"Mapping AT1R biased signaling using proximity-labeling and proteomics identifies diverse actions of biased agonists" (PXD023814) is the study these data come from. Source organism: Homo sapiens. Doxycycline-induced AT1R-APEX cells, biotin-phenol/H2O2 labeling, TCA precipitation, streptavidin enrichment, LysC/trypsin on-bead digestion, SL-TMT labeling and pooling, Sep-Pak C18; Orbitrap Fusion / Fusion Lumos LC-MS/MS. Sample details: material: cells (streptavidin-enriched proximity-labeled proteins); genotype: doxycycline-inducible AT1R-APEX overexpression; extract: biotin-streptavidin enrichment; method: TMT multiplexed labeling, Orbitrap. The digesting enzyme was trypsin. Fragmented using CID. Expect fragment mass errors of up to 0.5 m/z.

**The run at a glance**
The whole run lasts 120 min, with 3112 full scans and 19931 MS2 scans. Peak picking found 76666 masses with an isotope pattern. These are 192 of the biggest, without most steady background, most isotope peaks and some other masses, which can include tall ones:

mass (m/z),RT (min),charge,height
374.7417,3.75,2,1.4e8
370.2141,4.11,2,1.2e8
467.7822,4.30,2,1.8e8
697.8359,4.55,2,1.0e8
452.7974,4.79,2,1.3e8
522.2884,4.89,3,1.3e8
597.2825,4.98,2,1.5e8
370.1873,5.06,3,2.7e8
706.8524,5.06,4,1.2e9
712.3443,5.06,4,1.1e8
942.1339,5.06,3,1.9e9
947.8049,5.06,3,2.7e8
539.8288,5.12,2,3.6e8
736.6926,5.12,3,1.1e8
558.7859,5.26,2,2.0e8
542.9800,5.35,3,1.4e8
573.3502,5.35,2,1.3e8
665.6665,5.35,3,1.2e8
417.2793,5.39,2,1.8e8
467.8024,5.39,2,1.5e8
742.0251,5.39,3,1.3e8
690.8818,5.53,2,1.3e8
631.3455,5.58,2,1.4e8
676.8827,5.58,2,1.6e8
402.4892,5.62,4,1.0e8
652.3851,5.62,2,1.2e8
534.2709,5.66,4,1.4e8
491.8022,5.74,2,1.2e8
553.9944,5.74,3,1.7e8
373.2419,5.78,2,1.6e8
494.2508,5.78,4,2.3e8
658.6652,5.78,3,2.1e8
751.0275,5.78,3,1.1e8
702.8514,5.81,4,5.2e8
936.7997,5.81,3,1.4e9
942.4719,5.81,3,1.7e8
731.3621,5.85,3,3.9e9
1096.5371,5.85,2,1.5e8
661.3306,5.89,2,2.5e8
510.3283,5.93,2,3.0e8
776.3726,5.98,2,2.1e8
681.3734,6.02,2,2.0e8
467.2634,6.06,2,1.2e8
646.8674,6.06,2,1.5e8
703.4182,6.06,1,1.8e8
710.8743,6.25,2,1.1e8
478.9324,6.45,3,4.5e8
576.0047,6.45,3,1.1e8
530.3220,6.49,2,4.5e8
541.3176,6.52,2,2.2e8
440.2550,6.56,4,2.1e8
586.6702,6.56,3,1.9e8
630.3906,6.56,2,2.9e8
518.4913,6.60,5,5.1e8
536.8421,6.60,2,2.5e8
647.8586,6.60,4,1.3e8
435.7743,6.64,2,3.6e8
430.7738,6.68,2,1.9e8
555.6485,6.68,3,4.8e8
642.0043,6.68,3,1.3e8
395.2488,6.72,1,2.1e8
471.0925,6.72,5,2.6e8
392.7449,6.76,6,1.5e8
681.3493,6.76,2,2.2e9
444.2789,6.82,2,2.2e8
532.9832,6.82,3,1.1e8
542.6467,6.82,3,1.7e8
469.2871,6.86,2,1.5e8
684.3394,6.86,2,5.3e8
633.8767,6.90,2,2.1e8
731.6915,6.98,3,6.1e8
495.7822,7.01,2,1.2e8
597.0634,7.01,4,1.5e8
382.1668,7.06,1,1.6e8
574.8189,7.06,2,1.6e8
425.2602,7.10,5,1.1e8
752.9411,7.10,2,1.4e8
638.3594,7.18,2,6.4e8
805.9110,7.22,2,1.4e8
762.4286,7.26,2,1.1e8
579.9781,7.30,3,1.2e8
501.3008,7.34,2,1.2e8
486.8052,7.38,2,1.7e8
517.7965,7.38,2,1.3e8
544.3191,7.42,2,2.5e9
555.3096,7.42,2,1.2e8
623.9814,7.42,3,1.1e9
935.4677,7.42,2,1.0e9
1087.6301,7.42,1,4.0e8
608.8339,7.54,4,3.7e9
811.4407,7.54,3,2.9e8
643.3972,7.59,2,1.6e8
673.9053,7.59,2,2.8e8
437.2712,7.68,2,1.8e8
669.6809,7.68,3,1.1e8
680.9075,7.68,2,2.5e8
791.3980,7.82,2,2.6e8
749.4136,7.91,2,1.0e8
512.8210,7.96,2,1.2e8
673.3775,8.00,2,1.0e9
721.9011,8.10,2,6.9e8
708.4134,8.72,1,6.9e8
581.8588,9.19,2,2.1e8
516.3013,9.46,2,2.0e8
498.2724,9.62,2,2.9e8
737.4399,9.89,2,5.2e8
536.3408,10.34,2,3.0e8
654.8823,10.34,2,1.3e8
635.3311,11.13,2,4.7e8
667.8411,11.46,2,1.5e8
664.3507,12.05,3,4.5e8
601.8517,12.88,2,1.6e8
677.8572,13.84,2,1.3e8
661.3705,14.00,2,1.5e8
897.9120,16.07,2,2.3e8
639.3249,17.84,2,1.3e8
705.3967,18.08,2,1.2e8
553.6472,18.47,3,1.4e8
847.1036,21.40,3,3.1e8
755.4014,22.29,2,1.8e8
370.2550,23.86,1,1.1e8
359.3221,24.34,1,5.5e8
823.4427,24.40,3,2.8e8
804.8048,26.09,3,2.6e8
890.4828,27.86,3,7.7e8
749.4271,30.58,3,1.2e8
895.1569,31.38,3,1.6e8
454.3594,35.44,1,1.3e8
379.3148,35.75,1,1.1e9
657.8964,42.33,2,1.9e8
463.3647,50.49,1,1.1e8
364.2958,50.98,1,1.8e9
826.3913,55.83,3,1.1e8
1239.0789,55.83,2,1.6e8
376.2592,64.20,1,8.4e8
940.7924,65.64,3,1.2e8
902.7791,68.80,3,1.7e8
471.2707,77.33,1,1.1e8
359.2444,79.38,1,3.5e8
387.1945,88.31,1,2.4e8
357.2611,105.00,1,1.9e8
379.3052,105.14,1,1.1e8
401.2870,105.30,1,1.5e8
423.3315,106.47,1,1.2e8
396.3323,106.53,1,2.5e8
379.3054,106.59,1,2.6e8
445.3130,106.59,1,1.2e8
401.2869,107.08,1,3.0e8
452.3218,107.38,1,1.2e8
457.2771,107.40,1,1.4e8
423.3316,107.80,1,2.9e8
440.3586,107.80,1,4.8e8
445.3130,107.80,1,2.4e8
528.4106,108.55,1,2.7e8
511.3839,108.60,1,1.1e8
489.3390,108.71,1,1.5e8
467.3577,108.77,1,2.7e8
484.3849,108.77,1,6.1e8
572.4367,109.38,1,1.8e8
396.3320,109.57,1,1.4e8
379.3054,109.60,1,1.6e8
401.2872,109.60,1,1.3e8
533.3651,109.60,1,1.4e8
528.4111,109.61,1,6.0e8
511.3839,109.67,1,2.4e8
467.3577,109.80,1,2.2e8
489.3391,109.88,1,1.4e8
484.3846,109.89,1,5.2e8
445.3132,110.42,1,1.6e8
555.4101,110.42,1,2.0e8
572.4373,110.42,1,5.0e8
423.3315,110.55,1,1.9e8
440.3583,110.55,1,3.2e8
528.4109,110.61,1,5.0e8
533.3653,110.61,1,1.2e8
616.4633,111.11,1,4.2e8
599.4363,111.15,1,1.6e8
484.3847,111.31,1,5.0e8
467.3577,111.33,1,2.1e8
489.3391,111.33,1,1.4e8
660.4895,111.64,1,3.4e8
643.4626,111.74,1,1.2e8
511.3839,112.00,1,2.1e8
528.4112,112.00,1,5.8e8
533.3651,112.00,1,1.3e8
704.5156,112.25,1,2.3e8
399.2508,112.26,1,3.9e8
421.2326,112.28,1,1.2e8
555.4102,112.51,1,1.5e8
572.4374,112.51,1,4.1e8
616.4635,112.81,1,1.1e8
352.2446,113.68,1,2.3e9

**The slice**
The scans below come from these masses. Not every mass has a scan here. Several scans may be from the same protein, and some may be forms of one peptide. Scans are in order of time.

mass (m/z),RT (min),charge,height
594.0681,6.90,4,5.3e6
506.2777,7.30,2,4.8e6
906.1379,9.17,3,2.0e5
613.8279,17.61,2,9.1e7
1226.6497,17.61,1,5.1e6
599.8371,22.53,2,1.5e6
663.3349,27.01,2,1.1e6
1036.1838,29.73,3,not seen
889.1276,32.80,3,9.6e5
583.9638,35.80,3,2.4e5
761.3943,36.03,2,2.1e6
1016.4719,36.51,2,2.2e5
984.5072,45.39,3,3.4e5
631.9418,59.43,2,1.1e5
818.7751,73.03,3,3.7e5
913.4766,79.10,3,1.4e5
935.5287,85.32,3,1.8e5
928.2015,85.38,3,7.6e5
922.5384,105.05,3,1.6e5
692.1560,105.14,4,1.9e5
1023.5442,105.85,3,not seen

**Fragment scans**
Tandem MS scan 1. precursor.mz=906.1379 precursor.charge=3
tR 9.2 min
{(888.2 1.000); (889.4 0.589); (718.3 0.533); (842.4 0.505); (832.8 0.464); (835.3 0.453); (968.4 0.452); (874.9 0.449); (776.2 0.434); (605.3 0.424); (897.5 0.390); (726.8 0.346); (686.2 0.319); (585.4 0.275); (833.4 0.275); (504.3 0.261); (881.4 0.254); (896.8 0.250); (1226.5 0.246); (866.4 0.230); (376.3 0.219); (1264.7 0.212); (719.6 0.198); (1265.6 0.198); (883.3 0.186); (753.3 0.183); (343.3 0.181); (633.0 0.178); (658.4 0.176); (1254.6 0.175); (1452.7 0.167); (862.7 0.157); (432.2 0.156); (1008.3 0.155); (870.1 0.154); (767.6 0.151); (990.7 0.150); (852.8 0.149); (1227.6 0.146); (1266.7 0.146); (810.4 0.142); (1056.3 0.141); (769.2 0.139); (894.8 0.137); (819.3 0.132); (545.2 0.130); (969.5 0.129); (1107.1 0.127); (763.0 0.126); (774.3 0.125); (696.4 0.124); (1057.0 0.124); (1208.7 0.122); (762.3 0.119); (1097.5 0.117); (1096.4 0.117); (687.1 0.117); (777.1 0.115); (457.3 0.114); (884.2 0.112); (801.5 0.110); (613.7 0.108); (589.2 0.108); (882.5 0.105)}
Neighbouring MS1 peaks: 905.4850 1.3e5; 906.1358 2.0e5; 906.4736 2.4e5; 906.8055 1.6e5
Peak identities: 376.3: y1 | 504.3: y2 | 605.3: y3 | 633.0: y9(2+) | 718.3: y4 | 726.8: b11(2+) | 874.9: b14(2+) | 881.4: y5 | 882.5: y5 iso1 | 968.4: y6 | 969.5: y6 iso1 | 1008.3: b7 | 1056.3: b17(2+) | 1096.4: y7 | 1107.1: b18(2+) | 1264.7: y9 | 1265.6: y9 iso1 | 1452.7: b11
Proposed peptide: [TMT6plex]-SPHQESLSENNPAQSYLTQK[TMT6plex], 90%
Source protein: Tyrosine-protein phosphatase non-receptor type 3 (PTPN3, P26045)

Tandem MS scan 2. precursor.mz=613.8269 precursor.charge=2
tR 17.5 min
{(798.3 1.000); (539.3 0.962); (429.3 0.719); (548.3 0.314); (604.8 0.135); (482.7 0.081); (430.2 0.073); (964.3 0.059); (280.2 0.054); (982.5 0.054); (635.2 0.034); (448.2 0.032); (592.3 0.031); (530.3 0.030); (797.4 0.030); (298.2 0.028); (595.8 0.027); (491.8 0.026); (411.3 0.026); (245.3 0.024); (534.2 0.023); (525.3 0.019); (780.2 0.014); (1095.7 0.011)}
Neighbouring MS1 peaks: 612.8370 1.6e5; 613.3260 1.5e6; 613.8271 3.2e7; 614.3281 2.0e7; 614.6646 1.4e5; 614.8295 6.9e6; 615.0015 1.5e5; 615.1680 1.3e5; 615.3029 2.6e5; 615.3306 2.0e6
Peak identities: 245.3: y2 | 411.3: y4-H2O | 429.3: y4 | 430.2: y4 iso1 | 530.3: b4-H2O | 548.3: b4 | 592.3: y5 | 604.8: precursor-H2O(2+) | 635.2: b5 | 798.3: b6 | 964.3: b8-H2O | 982.5: b8 | 1095.7: b9
Proposed peptide: [TMT6plex]-SSGSSYPSLL, 99%
Source protein: Trypsin (P00761, Sus scrofa), a common contaminant

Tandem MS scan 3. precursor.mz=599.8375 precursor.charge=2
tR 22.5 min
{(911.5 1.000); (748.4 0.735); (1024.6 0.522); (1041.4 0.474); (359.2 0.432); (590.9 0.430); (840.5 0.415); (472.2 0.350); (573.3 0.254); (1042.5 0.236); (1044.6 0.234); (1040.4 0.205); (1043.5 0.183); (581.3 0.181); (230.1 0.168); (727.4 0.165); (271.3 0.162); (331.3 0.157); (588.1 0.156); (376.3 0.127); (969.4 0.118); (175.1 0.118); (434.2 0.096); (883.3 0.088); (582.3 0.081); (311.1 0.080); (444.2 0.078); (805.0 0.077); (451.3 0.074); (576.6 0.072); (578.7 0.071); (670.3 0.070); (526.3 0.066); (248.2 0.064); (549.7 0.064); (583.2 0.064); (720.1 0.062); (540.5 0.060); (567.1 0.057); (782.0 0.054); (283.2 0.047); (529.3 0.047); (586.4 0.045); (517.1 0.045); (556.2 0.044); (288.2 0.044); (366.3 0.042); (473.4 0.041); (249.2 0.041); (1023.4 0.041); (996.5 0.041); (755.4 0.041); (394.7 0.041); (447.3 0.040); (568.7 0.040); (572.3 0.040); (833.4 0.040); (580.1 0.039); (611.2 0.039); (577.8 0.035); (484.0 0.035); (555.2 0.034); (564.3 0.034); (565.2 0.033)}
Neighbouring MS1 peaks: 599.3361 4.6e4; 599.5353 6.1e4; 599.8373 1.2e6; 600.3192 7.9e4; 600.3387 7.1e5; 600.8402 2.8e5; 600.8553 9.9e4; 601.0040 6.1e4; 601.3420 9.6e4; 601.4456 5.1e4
Peak identities: 175.1: y1 | 271.3: y2-NH3 | 288.2: y2 | 331.3: a1 | 359.2: b1 | 434.2: y3-NH3 | 444.2: a2 | 451.3: y3 | 472.2: b2 | 473.4: b2 iso1 | 573.3: a3 | 581.3: y4-NH3 | 582.3: y4-NH3 iso1 | 590.9: precursor-H2O(2+) | 727.4: y5 | 748.4: b4 | 840.5: y6 | 911.5: b5 | 1024.6: b6
Proposed peptide: [TMT6plex]-ELEFYLR, 60%
Source protein: Small ribosomal subunit protein eS8 (RPS8, P62241), if the peptide is right

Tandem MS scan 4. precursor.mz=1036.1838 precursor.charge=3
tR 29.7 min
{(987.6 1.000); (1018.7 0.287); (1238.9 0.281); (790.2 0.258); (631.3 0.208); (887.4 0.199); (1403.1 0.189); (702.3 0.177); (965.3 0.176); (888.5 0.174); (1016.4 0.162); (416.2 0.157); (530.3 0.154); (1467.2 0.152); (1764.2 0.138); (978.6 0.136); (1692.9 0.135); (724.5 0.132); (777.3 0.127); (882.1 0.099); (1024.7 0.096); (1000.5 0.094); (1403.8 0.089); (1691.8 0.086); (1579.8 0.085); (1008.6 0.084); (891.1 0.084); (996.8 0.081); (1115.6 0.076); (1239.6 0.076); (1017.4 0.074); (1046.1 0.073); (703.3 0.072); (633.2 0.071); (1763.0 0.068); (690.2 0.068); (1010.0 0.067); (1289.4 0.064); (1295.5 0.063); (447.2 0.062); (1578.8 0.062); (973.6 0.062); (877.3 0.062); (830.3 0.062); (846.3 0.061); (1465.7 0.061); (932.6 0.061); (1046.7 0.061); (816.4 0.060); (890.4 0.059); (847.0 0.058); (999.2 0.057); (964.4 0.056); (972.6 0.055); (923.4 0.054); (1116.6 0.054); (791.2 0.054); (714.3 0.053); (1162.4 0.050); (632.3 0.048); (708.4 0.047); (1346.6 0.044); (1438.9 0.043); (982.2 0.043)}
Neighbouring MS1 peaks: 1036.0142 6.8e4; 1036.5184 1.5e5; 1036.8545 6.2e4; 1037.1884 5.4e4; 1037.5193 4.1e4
Peak identities: 416.2: y3 | 530.3: y4 | 631.3: y5 | 632.3: y5 iso1 | 702.3: y6 | 703.3: y6 iso1 | 708.4: y13(2+) | 790.2: b5 | 791.2: b5 iso1 | 830.3: y7 | 846.3: b14(2+) | 877.3: b6 | 882.1: b15(2+) | 887.4: y8 | 923.4: b16-H2O(2+) | 932.6: b16(2+) | 965.3: y18(2+) | 987.6: b17-H2O(2+) | 996.8: b17(2+) | 1016.4: y9 | 1017.4: y9 iso1 | 1046.1: b18(2+) | 1238.9: b22(2+) | 1403.1: b25(2+) | 1465.7: b12 | 1467.2: b26(2+) | 1578.8: b13 | 1691.8: b14
Proposed peptide: [TMT6plex]-MC[Carbamidomethyl]P[Oxidation]GVSGEDSSLLLATQVEGQATNLQR, 70% or [TMT6plex]-M[Oxidation]C[Carbamidomethyl]PGVSGEDSSLLLATQVEGQATNLQR, 30%
Source protein: Junction plakoglobin (JUP, P14923)

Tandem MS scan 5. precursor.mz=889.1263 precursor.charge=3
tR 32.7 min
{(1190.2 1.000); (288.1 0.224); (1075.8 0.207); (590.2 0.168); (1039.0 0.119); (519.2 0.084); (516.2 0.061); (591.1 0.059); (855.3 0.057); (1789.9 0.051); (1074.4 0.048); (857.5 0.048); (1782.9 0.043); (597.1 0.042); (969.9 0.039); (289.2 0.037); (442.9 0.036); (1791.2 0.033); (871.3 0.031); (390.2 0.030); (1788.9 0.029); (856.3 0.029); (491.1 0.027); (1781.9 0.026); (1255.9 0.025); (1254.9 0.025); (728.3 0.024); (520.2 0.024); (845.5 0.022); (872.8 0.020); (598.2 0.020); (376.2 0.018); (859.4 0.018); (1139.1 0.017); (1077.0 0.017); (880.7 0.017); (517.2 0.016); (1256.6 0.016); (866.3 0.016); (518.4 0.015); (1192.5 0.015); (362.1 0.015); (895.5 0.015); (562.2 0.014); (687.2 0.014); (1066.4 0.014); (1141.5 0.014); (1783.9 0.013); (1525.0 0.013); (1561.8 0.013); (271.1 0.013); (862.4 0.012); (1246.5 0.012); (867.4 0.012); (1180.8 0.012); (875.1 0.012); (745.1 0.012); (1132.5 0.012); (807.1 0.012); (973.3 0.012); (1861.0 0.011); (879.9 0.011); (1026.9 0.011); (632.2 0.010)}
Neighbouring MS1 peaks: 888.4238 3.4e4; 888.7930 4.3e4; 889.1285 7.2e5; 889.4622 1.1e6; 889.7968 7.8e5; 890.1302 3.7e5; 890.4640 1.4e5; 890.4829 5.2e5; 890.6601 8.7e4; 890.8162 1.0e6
Peak identities: 288.1: y2 | 390.2: b1 | 442.9: y7(2+) | 491.1: a2 | 516.2: y4 | 517.2: y4 iso1 | 519.2: b2 | 520.2: b2 iso1 | 590.2: b3 | 591.1: b3 iso1 | 728.3: y6 | 855.3: b6 | 856.3: b6 iso1 | 857.5: y14(2+) | 969.9: b15(2+) | 1039.0: y18(2+) | 1074.4: y19(2+) | 1075.8: b17(2+) | 1781.9: b14
Proposed peptide: [TMT6plex]-C[Carbamidomethyl]EAPPAPNLLLTC[Carbamidomethyl]DRPDLDLR, 99%
Source protein: Ephrin-B3 (EFNB3, Q15768)

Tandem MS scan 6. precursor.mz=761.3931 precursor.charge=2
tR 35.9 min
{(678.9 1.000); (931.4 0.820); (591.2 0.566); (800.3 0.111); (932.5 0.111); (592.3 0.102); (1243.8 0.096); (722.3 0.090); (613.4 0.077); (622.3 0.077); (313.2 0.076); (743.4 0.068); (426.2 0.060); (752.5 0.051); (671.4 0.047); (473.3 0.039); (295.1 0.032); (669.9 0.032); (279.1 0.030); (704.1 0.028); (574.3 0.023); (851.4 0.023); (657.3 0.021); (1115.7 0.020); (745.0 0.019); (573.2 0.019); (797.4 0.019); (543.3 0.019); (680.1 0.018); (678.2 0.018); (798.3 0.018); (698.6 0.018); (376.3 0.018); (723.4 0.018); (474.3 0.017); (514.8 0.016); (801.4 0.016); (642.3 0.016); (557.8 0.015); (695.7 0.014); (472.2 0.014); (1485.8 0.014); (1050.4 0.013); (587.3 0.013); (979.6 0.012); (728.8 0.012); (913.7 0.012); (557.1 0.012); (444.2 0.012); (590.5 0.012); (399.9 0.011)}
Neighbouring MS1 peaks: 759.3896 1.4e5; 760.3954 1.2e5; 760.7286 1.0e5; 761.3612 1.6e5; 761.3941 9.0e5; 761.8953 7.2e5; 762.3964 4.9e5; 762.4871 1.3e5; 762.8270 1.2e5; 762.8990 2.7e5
Peak identities: 279.1: y2 | 574.3: y5-NH3 | 591.2: y5 | 592.3: y5 iso1 | 671.4: b4 | 722.3: y6 | 723.4: y6 iso1 | 752.5: precursor-H2O(2+) | 800.3: b5 | 801.4: b5 iso1 | 851.4: y7 | 931.4: b6 | 932.5: b6 iso1 | 1115.7: b8
Proposed peptide: [TMT6plex]-LEAQEMPSQLF, 99%
Source protein: Nectin-2 (NECTIN2, Q92692)

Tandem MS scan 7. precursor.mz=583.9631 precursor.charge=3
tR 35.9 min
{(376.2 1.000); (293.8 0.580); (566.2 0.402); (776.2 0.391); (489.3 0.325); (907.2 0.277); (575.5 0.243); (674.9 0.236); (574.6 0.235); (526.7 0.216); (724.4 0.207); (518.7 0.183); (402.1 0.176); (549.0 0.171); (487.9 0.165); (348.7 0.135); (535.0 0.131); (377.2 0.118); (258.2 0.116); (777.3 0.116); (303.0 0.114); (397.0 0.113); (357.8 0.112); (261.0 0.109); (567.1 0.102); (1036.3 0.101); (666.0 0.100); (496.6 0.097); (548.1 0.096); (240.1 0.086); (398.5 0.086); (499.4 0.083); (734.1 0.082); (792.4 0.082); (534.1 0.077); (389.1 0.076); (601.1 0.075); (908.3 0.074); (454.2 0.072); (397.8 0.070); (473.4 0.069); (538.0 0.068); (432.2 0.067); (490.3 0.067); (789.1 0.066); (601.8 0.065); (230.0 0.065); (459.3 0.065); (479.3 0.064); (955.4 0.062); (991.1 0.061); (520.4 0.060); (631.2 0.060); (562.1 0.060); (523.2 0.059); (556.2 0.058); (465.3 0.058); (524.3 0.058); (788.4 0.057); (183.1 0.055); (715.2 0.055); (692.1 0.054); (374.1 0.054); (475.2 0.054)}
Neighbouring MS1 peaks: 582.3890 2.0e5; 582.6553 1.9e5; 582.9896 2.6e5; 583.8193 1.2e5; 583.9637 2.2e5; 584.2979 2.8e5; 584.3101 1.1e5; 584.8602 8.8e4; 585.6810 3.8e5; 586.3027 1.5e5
Peak identities: 293.8: y3(2+) | 303.0: b2 | 357.8: y4(2+) | 374.1: a3 | 376.2: y1 | 377.2: y1 iso1 | 402.1: b3 | 454.2: b7(2+) | 487.9: y6(2+) | 489.3: y2 | 490.3: y2 iso1 | 518.7: b8(2+) | 549.0: b4 | 631.2: b10(2+) | 674.9: y9(2+) | 724.4: y10(2+) | 776.2: b6 | 777.3: b6 iso1 | 789.1: y11(2+) | 907.2: b7 | 908.3: b7 iso1 | 1036.3: b8
Proposed peptide: [Acetyl]-MEVM[Oxidation]NLMEQPIK[TMT6plex], 99%
Source protein: Junction plakoglobin (JUP, P14923)

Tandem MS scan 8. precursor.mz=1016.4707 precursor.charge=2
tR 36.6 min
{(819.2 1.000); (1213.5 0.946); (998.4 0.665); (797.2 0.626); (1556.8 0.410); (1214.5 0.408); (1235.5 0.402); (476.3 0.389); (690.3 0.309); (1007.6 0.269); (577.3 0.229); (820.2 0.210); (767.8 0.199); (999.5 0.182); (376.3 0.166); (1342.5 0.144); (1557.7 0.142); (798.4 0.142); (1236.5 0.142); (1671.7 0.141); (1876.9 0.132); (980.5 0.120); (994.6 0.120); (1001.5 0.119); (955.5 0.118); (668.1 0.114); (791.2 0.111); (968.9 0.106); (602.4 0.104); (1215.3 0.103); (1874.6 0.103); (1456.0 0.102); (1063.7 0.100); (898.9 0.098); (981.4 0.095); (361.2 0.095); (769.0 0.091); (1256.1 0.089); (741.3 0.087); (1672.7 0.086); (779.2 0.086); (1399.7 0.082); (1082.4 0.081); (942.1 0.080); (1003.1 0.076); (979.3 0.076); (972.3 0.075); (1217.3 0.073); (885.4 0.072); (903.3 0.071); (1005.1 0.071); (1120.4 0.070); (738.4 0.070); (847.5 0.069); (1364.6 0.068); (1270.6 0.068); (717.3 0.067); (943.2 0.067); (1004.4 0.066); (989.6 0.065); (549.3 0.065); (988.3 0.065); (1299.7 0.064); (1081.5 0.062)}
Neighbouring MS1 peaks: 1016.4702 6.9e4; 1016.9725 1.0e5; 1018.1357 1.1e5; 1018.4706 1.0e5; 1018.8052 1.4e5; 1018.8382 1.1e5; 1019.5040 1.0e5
Peak identities: 361.2: b1 | 476.3: b2 | 549.3: a3 | 577.3: b3 | 668.1: y6 | 690.3: b4 | 779.2: y14(2+) or y7-H2O | 791.2: a5 | 797.2: y7 | 819.2: b5 | 820.2: b5 iso1 | 1007.6: precursor-H2O(2+) | 1063.7: b7 | 1120.4: b8 | 1213.5: y11 | 1214.5: y11 iso1 | 1217.3: b9-H2O | 1235.5: b9 | 1236.5: b9 iso1 | 1342.5: y12 | 1364.6: b10 | 1556.8: y14 | 1557.7: y14 iso1 | 1671.7: y15 | 1672.7: y15 iso1
Proposed peptide: [TMT6plex]-MDTLEPFGDEFSGMAR, 99%
Source protein: Semaphorin-6A (SEMA6A, Q9H2E6)

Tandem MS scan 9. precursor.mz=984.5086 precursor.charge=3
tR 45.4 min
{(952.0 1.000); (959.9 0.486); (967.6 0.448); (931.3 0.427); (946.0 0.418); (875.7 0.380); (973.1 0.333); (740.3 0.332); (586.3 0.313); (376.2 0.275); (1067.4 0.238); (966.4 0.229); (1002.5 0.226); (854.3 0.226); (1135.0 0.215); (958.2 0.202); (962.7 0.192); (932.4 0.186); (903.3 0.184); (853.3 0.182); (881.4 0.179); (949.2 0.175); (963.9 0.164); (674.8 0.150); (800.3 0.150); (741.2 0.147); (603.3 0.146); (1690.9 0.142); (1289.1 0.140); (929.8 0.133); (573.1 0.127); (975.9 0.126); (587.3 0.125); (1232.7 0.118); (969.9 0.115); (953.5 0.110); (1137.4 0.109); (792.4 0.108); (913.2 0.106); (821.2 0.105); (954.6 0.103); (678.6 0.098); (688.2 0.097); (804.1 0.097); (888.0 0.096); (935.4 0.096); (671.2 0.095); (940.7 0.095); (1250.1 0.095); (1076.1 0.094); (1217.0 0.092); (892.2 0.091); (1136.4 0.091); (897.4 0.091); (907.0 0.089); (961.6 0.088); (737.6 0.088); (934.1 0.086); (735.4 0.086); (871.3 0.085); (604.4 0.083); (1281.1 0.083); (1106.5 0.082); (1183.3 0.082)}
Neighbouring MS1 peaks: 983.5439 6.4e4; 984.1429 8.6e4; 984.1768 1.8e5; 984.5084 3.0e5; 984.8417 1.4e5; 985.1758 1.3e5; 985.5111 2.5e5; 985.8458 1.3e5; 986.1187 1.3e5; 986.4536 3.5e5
Against scan 6, the neutral mass is about 1429.73 Da heavier. Shared peaks include scan 6's b4, b5 and b6.
Peak identities: 376.2: y1 | 586.3: y3 | 587.3: y3 iso1 | 671.2: b4 | 735.4: y4-H2O | 792.4: y5-H3PO4 | 800.3: b5 | 888.0: b14(2+) | 931.3: b6 | 932.4: b6 iso1 | 952.0: precursor-H3PO4(3+) | 953.5: y15-H2O(2+) | 962.7: y15(2+) | 1106.5: y7 | 1136.4: y9-H3PO4 | 1183.3: b20-H3PO4(2+) or b19(2+) | 1289.1: b21(2+)
Proposed peptide: [TMT6plex]-LEAQEMPSQLFTLGASEHS[Phospho]PLK[TMT6plex], 75%
Source protein: Nectin-2 (NECTIN2, Q92692), if the peptide is right

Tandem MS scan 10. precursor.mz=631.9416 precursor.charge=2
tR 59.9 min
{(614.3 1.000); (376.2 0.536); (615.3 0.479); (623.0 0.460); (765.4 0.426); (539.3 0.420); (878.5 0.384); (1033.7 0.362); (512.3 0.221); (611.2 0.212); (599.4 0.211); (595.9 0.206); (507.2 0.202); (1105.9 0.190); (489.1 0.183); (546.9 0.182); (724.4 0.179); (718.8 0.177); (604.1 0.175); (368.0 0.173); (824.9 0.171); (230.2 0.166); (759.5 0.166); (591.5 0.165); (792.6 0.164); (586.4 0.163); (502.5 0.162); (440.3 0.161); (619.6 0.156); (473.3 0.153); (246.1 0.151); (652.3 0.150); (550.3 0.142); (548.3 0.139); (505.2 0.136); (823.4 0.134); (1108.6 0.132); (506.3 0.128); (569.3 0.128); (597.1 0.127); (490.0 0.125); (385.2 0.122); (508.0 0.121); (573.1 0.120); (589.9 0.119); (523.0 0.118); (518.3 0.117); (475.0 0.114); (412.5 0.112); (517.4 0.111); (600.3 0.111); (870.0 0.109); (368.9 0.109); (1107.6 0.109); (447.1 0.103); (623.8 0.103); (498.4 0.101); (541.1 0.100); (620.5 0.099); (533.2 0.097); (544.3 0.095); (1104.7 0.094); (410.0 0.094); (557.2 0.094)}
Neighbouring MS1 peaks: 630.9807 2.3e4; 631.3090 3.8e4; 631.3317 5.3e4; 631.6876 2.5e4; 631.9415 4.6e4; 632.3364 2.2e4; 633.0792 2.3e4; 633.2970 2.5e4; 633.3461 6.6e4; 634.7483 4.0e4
Peak identities: 385.2: y3 | 440.3: b2 | 498.4: y4 | 539.3: b3 | 611.2: y5 | 623.0: precursor-H2O(2+) | 652.3: b4 | 724.4: y6 | 765.4: b5 | 823.4: y7 | 878.5: b6
Proposed peptide: [TMT6plex]-PLVLLIPLR, 98%
Source protein: Cysteine protease ATG4B (ATG4B, Q9Y4P1)

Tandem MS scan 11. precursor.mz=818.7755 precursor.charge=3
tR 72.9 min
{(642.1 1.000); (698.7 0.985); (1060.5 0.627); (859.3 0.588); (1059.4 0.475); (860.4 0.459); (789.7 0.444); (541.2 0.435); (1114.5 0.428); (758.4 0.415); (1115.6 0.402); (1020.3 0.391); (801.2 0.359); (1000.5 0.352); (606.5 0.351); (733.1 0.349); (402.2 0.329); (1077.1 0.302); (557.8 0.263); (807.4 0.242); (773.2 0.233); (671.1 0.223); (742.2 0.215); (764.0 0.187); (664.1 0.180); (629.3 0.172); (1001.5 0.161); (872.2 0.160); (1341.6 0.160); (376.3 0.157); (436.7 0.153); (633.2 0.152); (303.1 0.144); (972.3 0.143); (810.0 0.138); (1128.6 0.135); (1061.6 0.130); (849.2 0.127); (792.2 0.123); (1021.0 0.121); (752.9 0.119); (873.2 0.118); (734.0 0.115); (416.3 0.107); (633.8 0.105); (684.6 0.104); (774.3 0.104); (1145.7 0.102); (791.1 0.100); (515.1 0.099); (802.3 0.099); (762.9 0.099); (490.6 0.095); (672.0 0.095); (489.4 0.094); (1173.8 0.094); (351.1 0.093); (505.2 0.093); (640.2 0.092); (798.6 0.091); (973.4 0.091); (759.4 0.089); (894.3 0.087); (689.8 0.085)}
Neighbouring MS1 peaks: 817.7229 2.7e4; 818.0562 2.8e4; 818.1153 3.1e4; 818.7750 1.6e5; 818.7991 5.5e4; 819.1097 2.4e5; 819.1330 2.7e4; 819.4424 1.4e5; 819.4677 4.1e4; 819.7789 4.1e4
Peak identities: 303.1: y2 | 416.3: y3 | 515.1: y4 | 629.3: y5 | 640.2: b4-H2O | 642.1: b10(2+) | 698.7: b11(2+) | 733.1: b12-H2O(2+) | 758.4: y6 | 759.4: y6 iso1 | 773.2: b5 | 774.3: b5 iso1 | 798.6: b13(2+) | 859.3: y7 | 972.3: y8 | 973.4: y8 iso1 | 1000.5: b7 | 1001.5: b7 iso1 | 1020.3: b17(2+) | 1059.4: y9 | 1077.1: b18(2+) | 1114.5: b8
Proposed peptide: [TMT6plex]-VELSDVQNPAISITENVLHF, 99%
Source protein: Very-long-chain (3R)-3-hydroxyacyl-CoA dehydratase 3 (HACD3, Q9P035)

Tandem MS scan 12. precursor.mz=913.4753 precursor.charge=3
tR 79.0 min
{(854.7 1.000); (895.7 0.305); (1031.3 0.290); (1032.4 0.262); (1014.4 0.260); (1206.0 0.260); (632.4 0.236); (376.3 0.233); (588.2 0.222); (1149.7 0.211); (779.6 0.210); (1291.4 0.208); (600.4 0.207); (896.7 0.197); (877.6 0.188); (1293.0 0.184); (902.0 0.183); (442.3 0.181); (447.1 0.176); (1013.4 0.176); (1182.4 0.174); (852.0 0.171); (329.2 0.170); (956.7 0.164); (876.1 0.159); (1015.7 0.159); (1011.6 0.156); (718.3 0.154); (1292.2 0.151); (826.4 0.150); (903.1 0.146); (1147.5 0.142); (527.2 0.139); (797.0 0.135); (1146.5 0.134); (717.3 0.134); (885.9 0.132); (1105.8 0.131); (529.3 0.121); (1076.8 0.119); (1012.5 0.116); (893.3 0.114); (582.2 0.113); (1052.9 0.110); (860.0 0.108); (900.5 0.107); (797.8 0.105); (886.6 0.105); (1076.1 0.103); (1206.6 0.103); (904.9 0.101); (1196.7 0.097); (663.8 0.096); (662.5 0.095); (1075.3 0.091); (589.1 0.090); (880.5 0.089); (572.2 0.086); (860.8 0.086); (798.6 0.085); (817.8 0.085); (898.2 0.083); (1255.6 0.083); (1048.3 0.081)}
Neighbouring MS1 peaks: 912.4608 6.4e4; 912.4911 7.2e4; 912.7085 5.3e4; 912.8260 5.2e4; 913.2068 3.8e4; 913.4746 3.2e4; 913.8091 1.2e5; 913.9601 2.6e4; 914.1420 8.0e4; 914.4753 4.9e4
Peak identities: 329.2: b1 | 442.3: b2 | 529.3: b3 | 588.2: y6 | 589.1: y6 iso1 | 600.4: b4 | 717.3: y7 | 779.6: y14(2+) | 797.0: b12(2+) | 826.4: b6 | 854.7: b13(2+) | 900.5: y16(2+) | 1011.6: b16(2+) | 1076.1: b17(2+) | 1105.8: y20(2+) | 1146.5: y11 | 1206.0: y22(2+)
Proposed peptide: [TMT6plex]-VLSAPELLEFLEDQGEEGATLAR and a sodium ion in place of a proton (+21.982 Da), position not fixed by the fragments, 90%
Source protein: 1-phosphatidylinositol 4,5-bisphosphate phosphodiesterase delta-3 (PLCD3, Q8N3E9)

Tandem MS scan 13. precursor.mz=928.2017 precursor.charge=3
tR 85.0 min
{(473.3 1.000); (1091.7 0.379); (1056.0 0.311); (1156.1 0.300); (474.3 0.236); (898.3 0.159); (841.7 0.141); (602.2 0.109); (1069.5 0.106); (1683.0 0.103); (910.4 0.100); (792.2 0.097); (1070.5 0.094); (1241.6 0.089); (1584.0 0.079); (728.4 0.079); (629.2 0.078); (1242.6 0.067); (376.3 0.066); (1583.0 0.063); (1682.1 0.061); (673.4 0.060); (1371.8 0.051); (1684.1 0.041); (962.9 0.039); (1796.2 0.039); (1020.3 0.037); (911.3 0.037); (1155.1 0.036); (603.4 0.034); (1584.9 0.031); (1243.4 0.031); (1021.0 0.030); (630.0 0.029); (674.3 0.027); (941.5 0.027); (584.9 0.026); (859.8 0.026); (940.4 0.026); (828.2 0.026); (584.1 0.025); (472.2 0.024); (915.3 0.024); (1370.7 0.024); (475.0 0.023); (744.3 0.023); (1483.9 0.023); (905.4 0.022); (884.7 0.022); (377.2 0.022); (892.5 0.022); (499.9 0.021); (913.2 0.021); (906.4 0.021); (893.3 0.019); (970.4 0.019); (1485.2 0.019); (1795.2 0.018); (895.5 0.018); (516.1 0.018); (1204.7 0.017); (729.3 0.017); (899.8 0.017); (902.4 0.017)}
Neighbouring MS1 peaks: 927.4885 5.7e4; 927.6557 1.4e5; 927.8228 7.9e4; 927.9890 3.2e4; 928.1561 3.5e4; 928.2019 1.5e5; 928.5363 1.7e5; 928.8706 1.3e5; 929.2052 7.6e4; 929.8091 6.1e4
Peak identities: 376.3: y1 | 377.2: y1 iso1 | 473.3: y2 | 474.3: y2 iso1 | 602.2: y3 | 603.4: y3 iso1 | 673.4: y4 | 674.3: y4 iso1 | 744.3: y5 | 792.2: b13(2+) | 841.7: b14(2+) | 898.3: b15(2+) | 1020.3: b17(2+) | 1056.0: b18(2+) | 1069.5: b8 | 1156.1: b20(2+) | 1241.6: b10 | 1242.6: b10 iso1 | 1370.7: b11 | 1483.9: b12 | 1583.0: b13 | 1682.1: b14 | 1795.2: b15
Proposed peptide: [TMT6plex]-VLGLQDTITAELVVIEDAAEPK[TMT6plex], 99%
Source protein: Paralemmin-1 (PALM, O75781)

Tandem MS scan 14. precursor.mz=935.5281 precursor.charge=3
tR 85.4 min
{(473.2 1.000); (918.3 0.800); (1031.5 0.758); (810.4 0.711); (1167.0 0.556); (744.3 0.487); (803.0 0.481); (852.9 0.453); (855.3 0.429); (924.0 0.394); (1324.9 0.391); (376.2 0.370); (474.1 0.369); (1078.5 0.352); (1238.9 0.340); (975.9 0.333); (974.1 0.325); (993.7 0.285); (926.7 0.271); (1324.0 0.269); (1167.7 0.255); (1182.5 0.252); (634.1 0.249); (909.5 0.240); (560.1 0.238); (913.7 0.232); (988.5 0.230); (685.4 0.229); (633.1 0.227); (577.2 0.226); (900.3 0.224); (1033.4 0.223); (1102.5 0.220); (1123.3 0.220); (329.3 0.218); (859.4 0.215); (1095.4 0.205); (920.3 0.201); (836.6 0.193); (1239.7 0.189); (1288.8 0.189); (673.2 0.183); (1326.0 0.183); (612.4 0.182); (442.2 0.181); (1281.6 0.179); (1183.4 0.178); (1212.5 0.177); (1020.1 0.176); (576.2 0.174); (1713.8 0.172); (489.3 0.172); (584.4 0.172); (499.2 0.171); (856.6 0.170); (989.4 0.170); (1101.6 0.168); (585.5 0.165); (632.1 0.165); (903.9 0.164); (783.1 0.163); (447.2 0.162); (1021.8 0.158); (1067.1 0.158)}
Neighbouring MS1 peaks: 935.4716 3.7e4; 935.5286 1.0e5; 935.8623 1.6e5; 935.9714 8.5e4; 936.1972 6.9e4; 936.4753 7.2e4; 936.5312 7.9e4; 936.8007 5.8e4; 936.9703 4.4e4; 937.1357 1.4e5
Peak identities: none made
Proposed peptide: unknown

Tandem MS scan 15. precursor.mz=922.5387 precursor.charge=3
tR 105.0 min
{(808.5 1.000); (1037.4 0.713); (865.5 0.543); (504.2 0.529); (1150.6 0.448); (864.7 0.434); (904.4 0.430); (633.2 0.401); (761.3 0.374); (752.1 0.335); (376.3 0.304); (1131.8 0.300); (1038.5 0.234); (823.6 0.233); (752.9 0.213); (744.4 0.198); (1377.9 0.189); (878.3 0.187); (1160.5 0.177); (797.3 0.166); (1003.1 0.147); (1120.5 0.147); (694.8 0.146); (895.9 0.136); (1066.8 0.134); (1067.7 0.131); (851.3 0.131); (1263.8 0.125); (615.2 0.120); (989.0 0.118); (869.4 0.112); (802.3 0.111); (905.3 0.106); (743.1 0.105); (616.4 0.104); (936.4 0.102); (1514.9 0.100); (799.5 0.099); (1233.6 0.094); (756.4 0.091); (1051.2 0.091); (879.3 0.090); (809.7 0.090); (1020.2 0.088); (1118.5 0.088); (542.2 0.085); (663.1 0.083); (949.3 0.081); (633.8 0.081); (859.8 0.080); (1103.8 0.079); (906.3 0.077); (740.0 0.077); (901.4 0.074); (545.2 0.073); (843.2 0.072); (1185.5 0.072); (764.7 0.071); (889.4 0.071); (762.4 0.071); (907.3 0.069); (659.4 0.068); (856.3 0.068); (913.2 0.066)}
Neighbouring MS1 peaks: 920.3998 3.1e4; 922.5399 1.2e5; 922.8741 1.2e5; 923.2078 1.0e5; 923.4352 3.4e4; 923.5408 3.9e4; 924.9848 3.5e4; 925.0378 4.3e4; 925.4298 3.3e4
Peak identities: 376.3: y1 | 504.2: y3 | 615.2: y4-H2O | 633.2: y4 | 694.8: b10(2+) | 744.4: y5-NH3 | 752.1: b11(2+) | 761.3: y5 | 762.4: y5 iso1 | 799.5: b12-H2O(2+) | 808.5: b12(2+) | 823.6: b5 | 864.7: y13(2+) or b13(2+) | 936.4: b6 | 1003.1: b15(2+) | 1037.4: y7 | 1038.5: y7 iso1 | 1120.5: b8-H2O | 1131.8: b17(2+) | 1150.6: y8 | 1160.5: b18(2+) | 1233.6: b9-H2O | 1263.8: y9 | 1377.9: y10 | 1514.9: y11
Proposed peptide: [TMT6plex]-VLFYAITTLHNLLLYQEGAK[TMT6plex], 99%
Source protein: Junction plakoglobin (JUP, P14923)

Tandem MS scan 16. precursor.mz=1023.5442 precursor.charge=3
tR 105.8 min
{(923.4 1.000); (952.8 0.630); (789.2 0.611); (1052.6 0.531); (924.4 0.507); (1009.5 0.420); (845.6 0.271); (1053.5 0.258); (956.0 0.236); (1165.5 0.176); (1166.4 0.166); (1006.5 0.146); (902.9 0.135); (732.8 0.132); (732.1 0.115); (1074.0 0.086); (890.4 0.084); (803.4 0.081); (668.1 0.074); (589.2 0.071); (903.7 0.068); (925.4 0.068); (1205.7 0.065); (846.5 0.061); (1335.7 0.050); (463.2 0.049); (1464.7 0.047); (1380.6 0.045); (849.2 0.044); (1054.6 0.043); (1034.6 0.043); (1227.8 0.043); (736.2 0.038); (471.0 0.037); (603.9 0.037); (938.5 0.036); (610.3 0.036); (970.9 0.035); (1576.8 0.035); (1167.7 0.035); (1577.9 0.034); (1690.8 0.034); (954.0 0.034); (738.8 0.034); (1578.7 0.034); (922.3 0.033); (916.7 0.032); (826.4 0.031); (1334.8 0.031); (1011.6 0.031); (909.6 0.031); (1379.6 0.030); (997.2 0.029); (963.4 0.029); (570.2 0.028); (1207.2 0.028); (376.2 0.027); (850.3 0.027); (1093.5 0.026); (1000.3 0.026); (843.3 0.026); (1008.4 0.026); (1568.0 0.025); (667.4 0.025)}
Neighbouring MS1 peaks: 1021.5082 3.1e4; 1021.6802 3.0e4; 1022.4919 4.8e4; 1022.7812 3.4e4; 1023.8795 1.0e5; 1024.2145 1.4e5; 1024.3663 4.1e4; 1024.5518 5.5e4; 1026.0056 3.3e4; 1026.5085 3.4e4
Peak identities: 376.2: y1 | 463.2: y2 | 589.2: b3 | 610.3: y3 | 732.8: b10(2+) | 736.2: b4 | 789.2: b11(2+) | 803.4: y12(2+) | 826.4: y5 | 845.6: b12(2+) | 902.9: b13(2+) | 923.4: y6 | 924.4: y6 iso1 | 952.8: b14(2+) | 963.4: b6 | 1009.5: b15(2+) | 1034.6: y7-H2O | 1052.6: y7 | 1074.0: b16(2+) | 1165.5: y8 or b18(2+) | 1205.7: b8 | 1334.8: b9 | 1379.6: y10 | 1576.8: b11 | 1577.9: b11 iso1
Proposed peptide: [TMT6plex]-EVMFLNELEEILDVIEPSEFSK[TMT6plex], 99%
Source protein: Serine/threonine-protein phosphatase 2A 56 kDa regulatory subunit delta isoform (PPP2R5D, Q14738)

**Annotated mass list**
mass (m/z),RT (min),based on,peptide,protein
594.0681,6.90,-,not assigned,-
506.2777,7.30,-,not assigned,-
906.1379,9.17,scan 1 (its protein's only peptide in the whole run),[TMT6plex]-SPHQESLSENNPAQSYLTQK[TMT6plex],PTPN3 (rests on one peptide)
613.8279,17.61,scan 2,[TMT6plex]-SSGSSYPSLL,"Trypsin (P00761) of Sus scrofa, a contaminant"
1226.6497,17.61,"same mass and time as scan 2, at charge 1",[TMT6plex]-SSGSSYPSLL,"Trypsin (P00761) of Sus scrofa, a contaminant"
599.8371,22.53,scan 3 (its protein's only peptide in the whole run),[TMT6plex]-ELEFYLR (uncertain),"RPS8, if the peptide is right (rests on one peptide)"
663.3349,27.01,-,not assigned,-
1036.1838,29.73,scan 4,[TMT6plex]-MC[Carbamidomethyl]P[Oxidation]GVSGEDSSLLLATQVEGQATNLQR (site uncertain),JUP
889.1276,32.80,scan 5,[TMT6plex]-C[Carbamidomethyl]EAPPAPNLLLTC[Carbamidomethyl]DRPDLDLR,EFNB3
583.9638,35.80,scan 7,[Acetyl]-MEVM[Oxidation]NLMEQPIK[TMT6plex],JUP
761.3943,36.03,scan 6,[TMT6plex]-LEAQEMPSQLF,NECTIN2
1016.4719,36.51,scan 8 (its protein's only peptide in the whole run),[TMT6plex]-MDTLEPFGDEFSGMAR,SEMA6A (rests on one peptide)
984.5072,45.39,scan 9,[TMT6plex]-LEAQEMPSQLFTLGASEHS[Phospho]PLK[TMT6plex] (uncertain),"NECTIN2, if the peptide is right"
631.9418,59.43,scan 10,[TMT6plex]-PLVLLIPLR,ATG4B
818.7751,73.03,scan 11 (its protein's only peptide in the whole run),[TMT6plex]-VELSDVQNPAISITENVLHF,HACD3 (rests on one peptide)
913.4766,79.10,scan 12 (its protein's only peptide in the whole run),[TMT6plex]-VLSAPELLEFLEDQGEEGATLAR with a sodium ion in place of a proton (+21.982 Da) (unlocalised),PLCD3 (rests on one peptide)
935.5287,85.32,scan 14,not assigned,-
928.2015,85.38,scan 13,[TMT6plex]-VLGLQDTITAELVVIEDAAEPK[TMT6plex],PALM
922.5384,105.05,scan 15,[TMT6plex]-VLFYAITTLHNLLLYQEGAK[TMT6plex],JUP
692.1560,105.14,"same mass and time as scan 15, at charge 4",[TMT6plex]-VLFYAITTLHNLLLYQEGAK[TMT6plex],JUP
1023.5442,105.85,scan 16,[TMT6plex]-EVMFLNELEEILDVIEPSEFSK[TMT6plex],PPP2R5D

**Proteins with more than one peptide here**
- Scans 4, 7 and 15: 3 peptides of Junction plakoglobin (JUP, P14923). These scans cover residues 1-12, 89-115 and 242-261 of its 745 residues.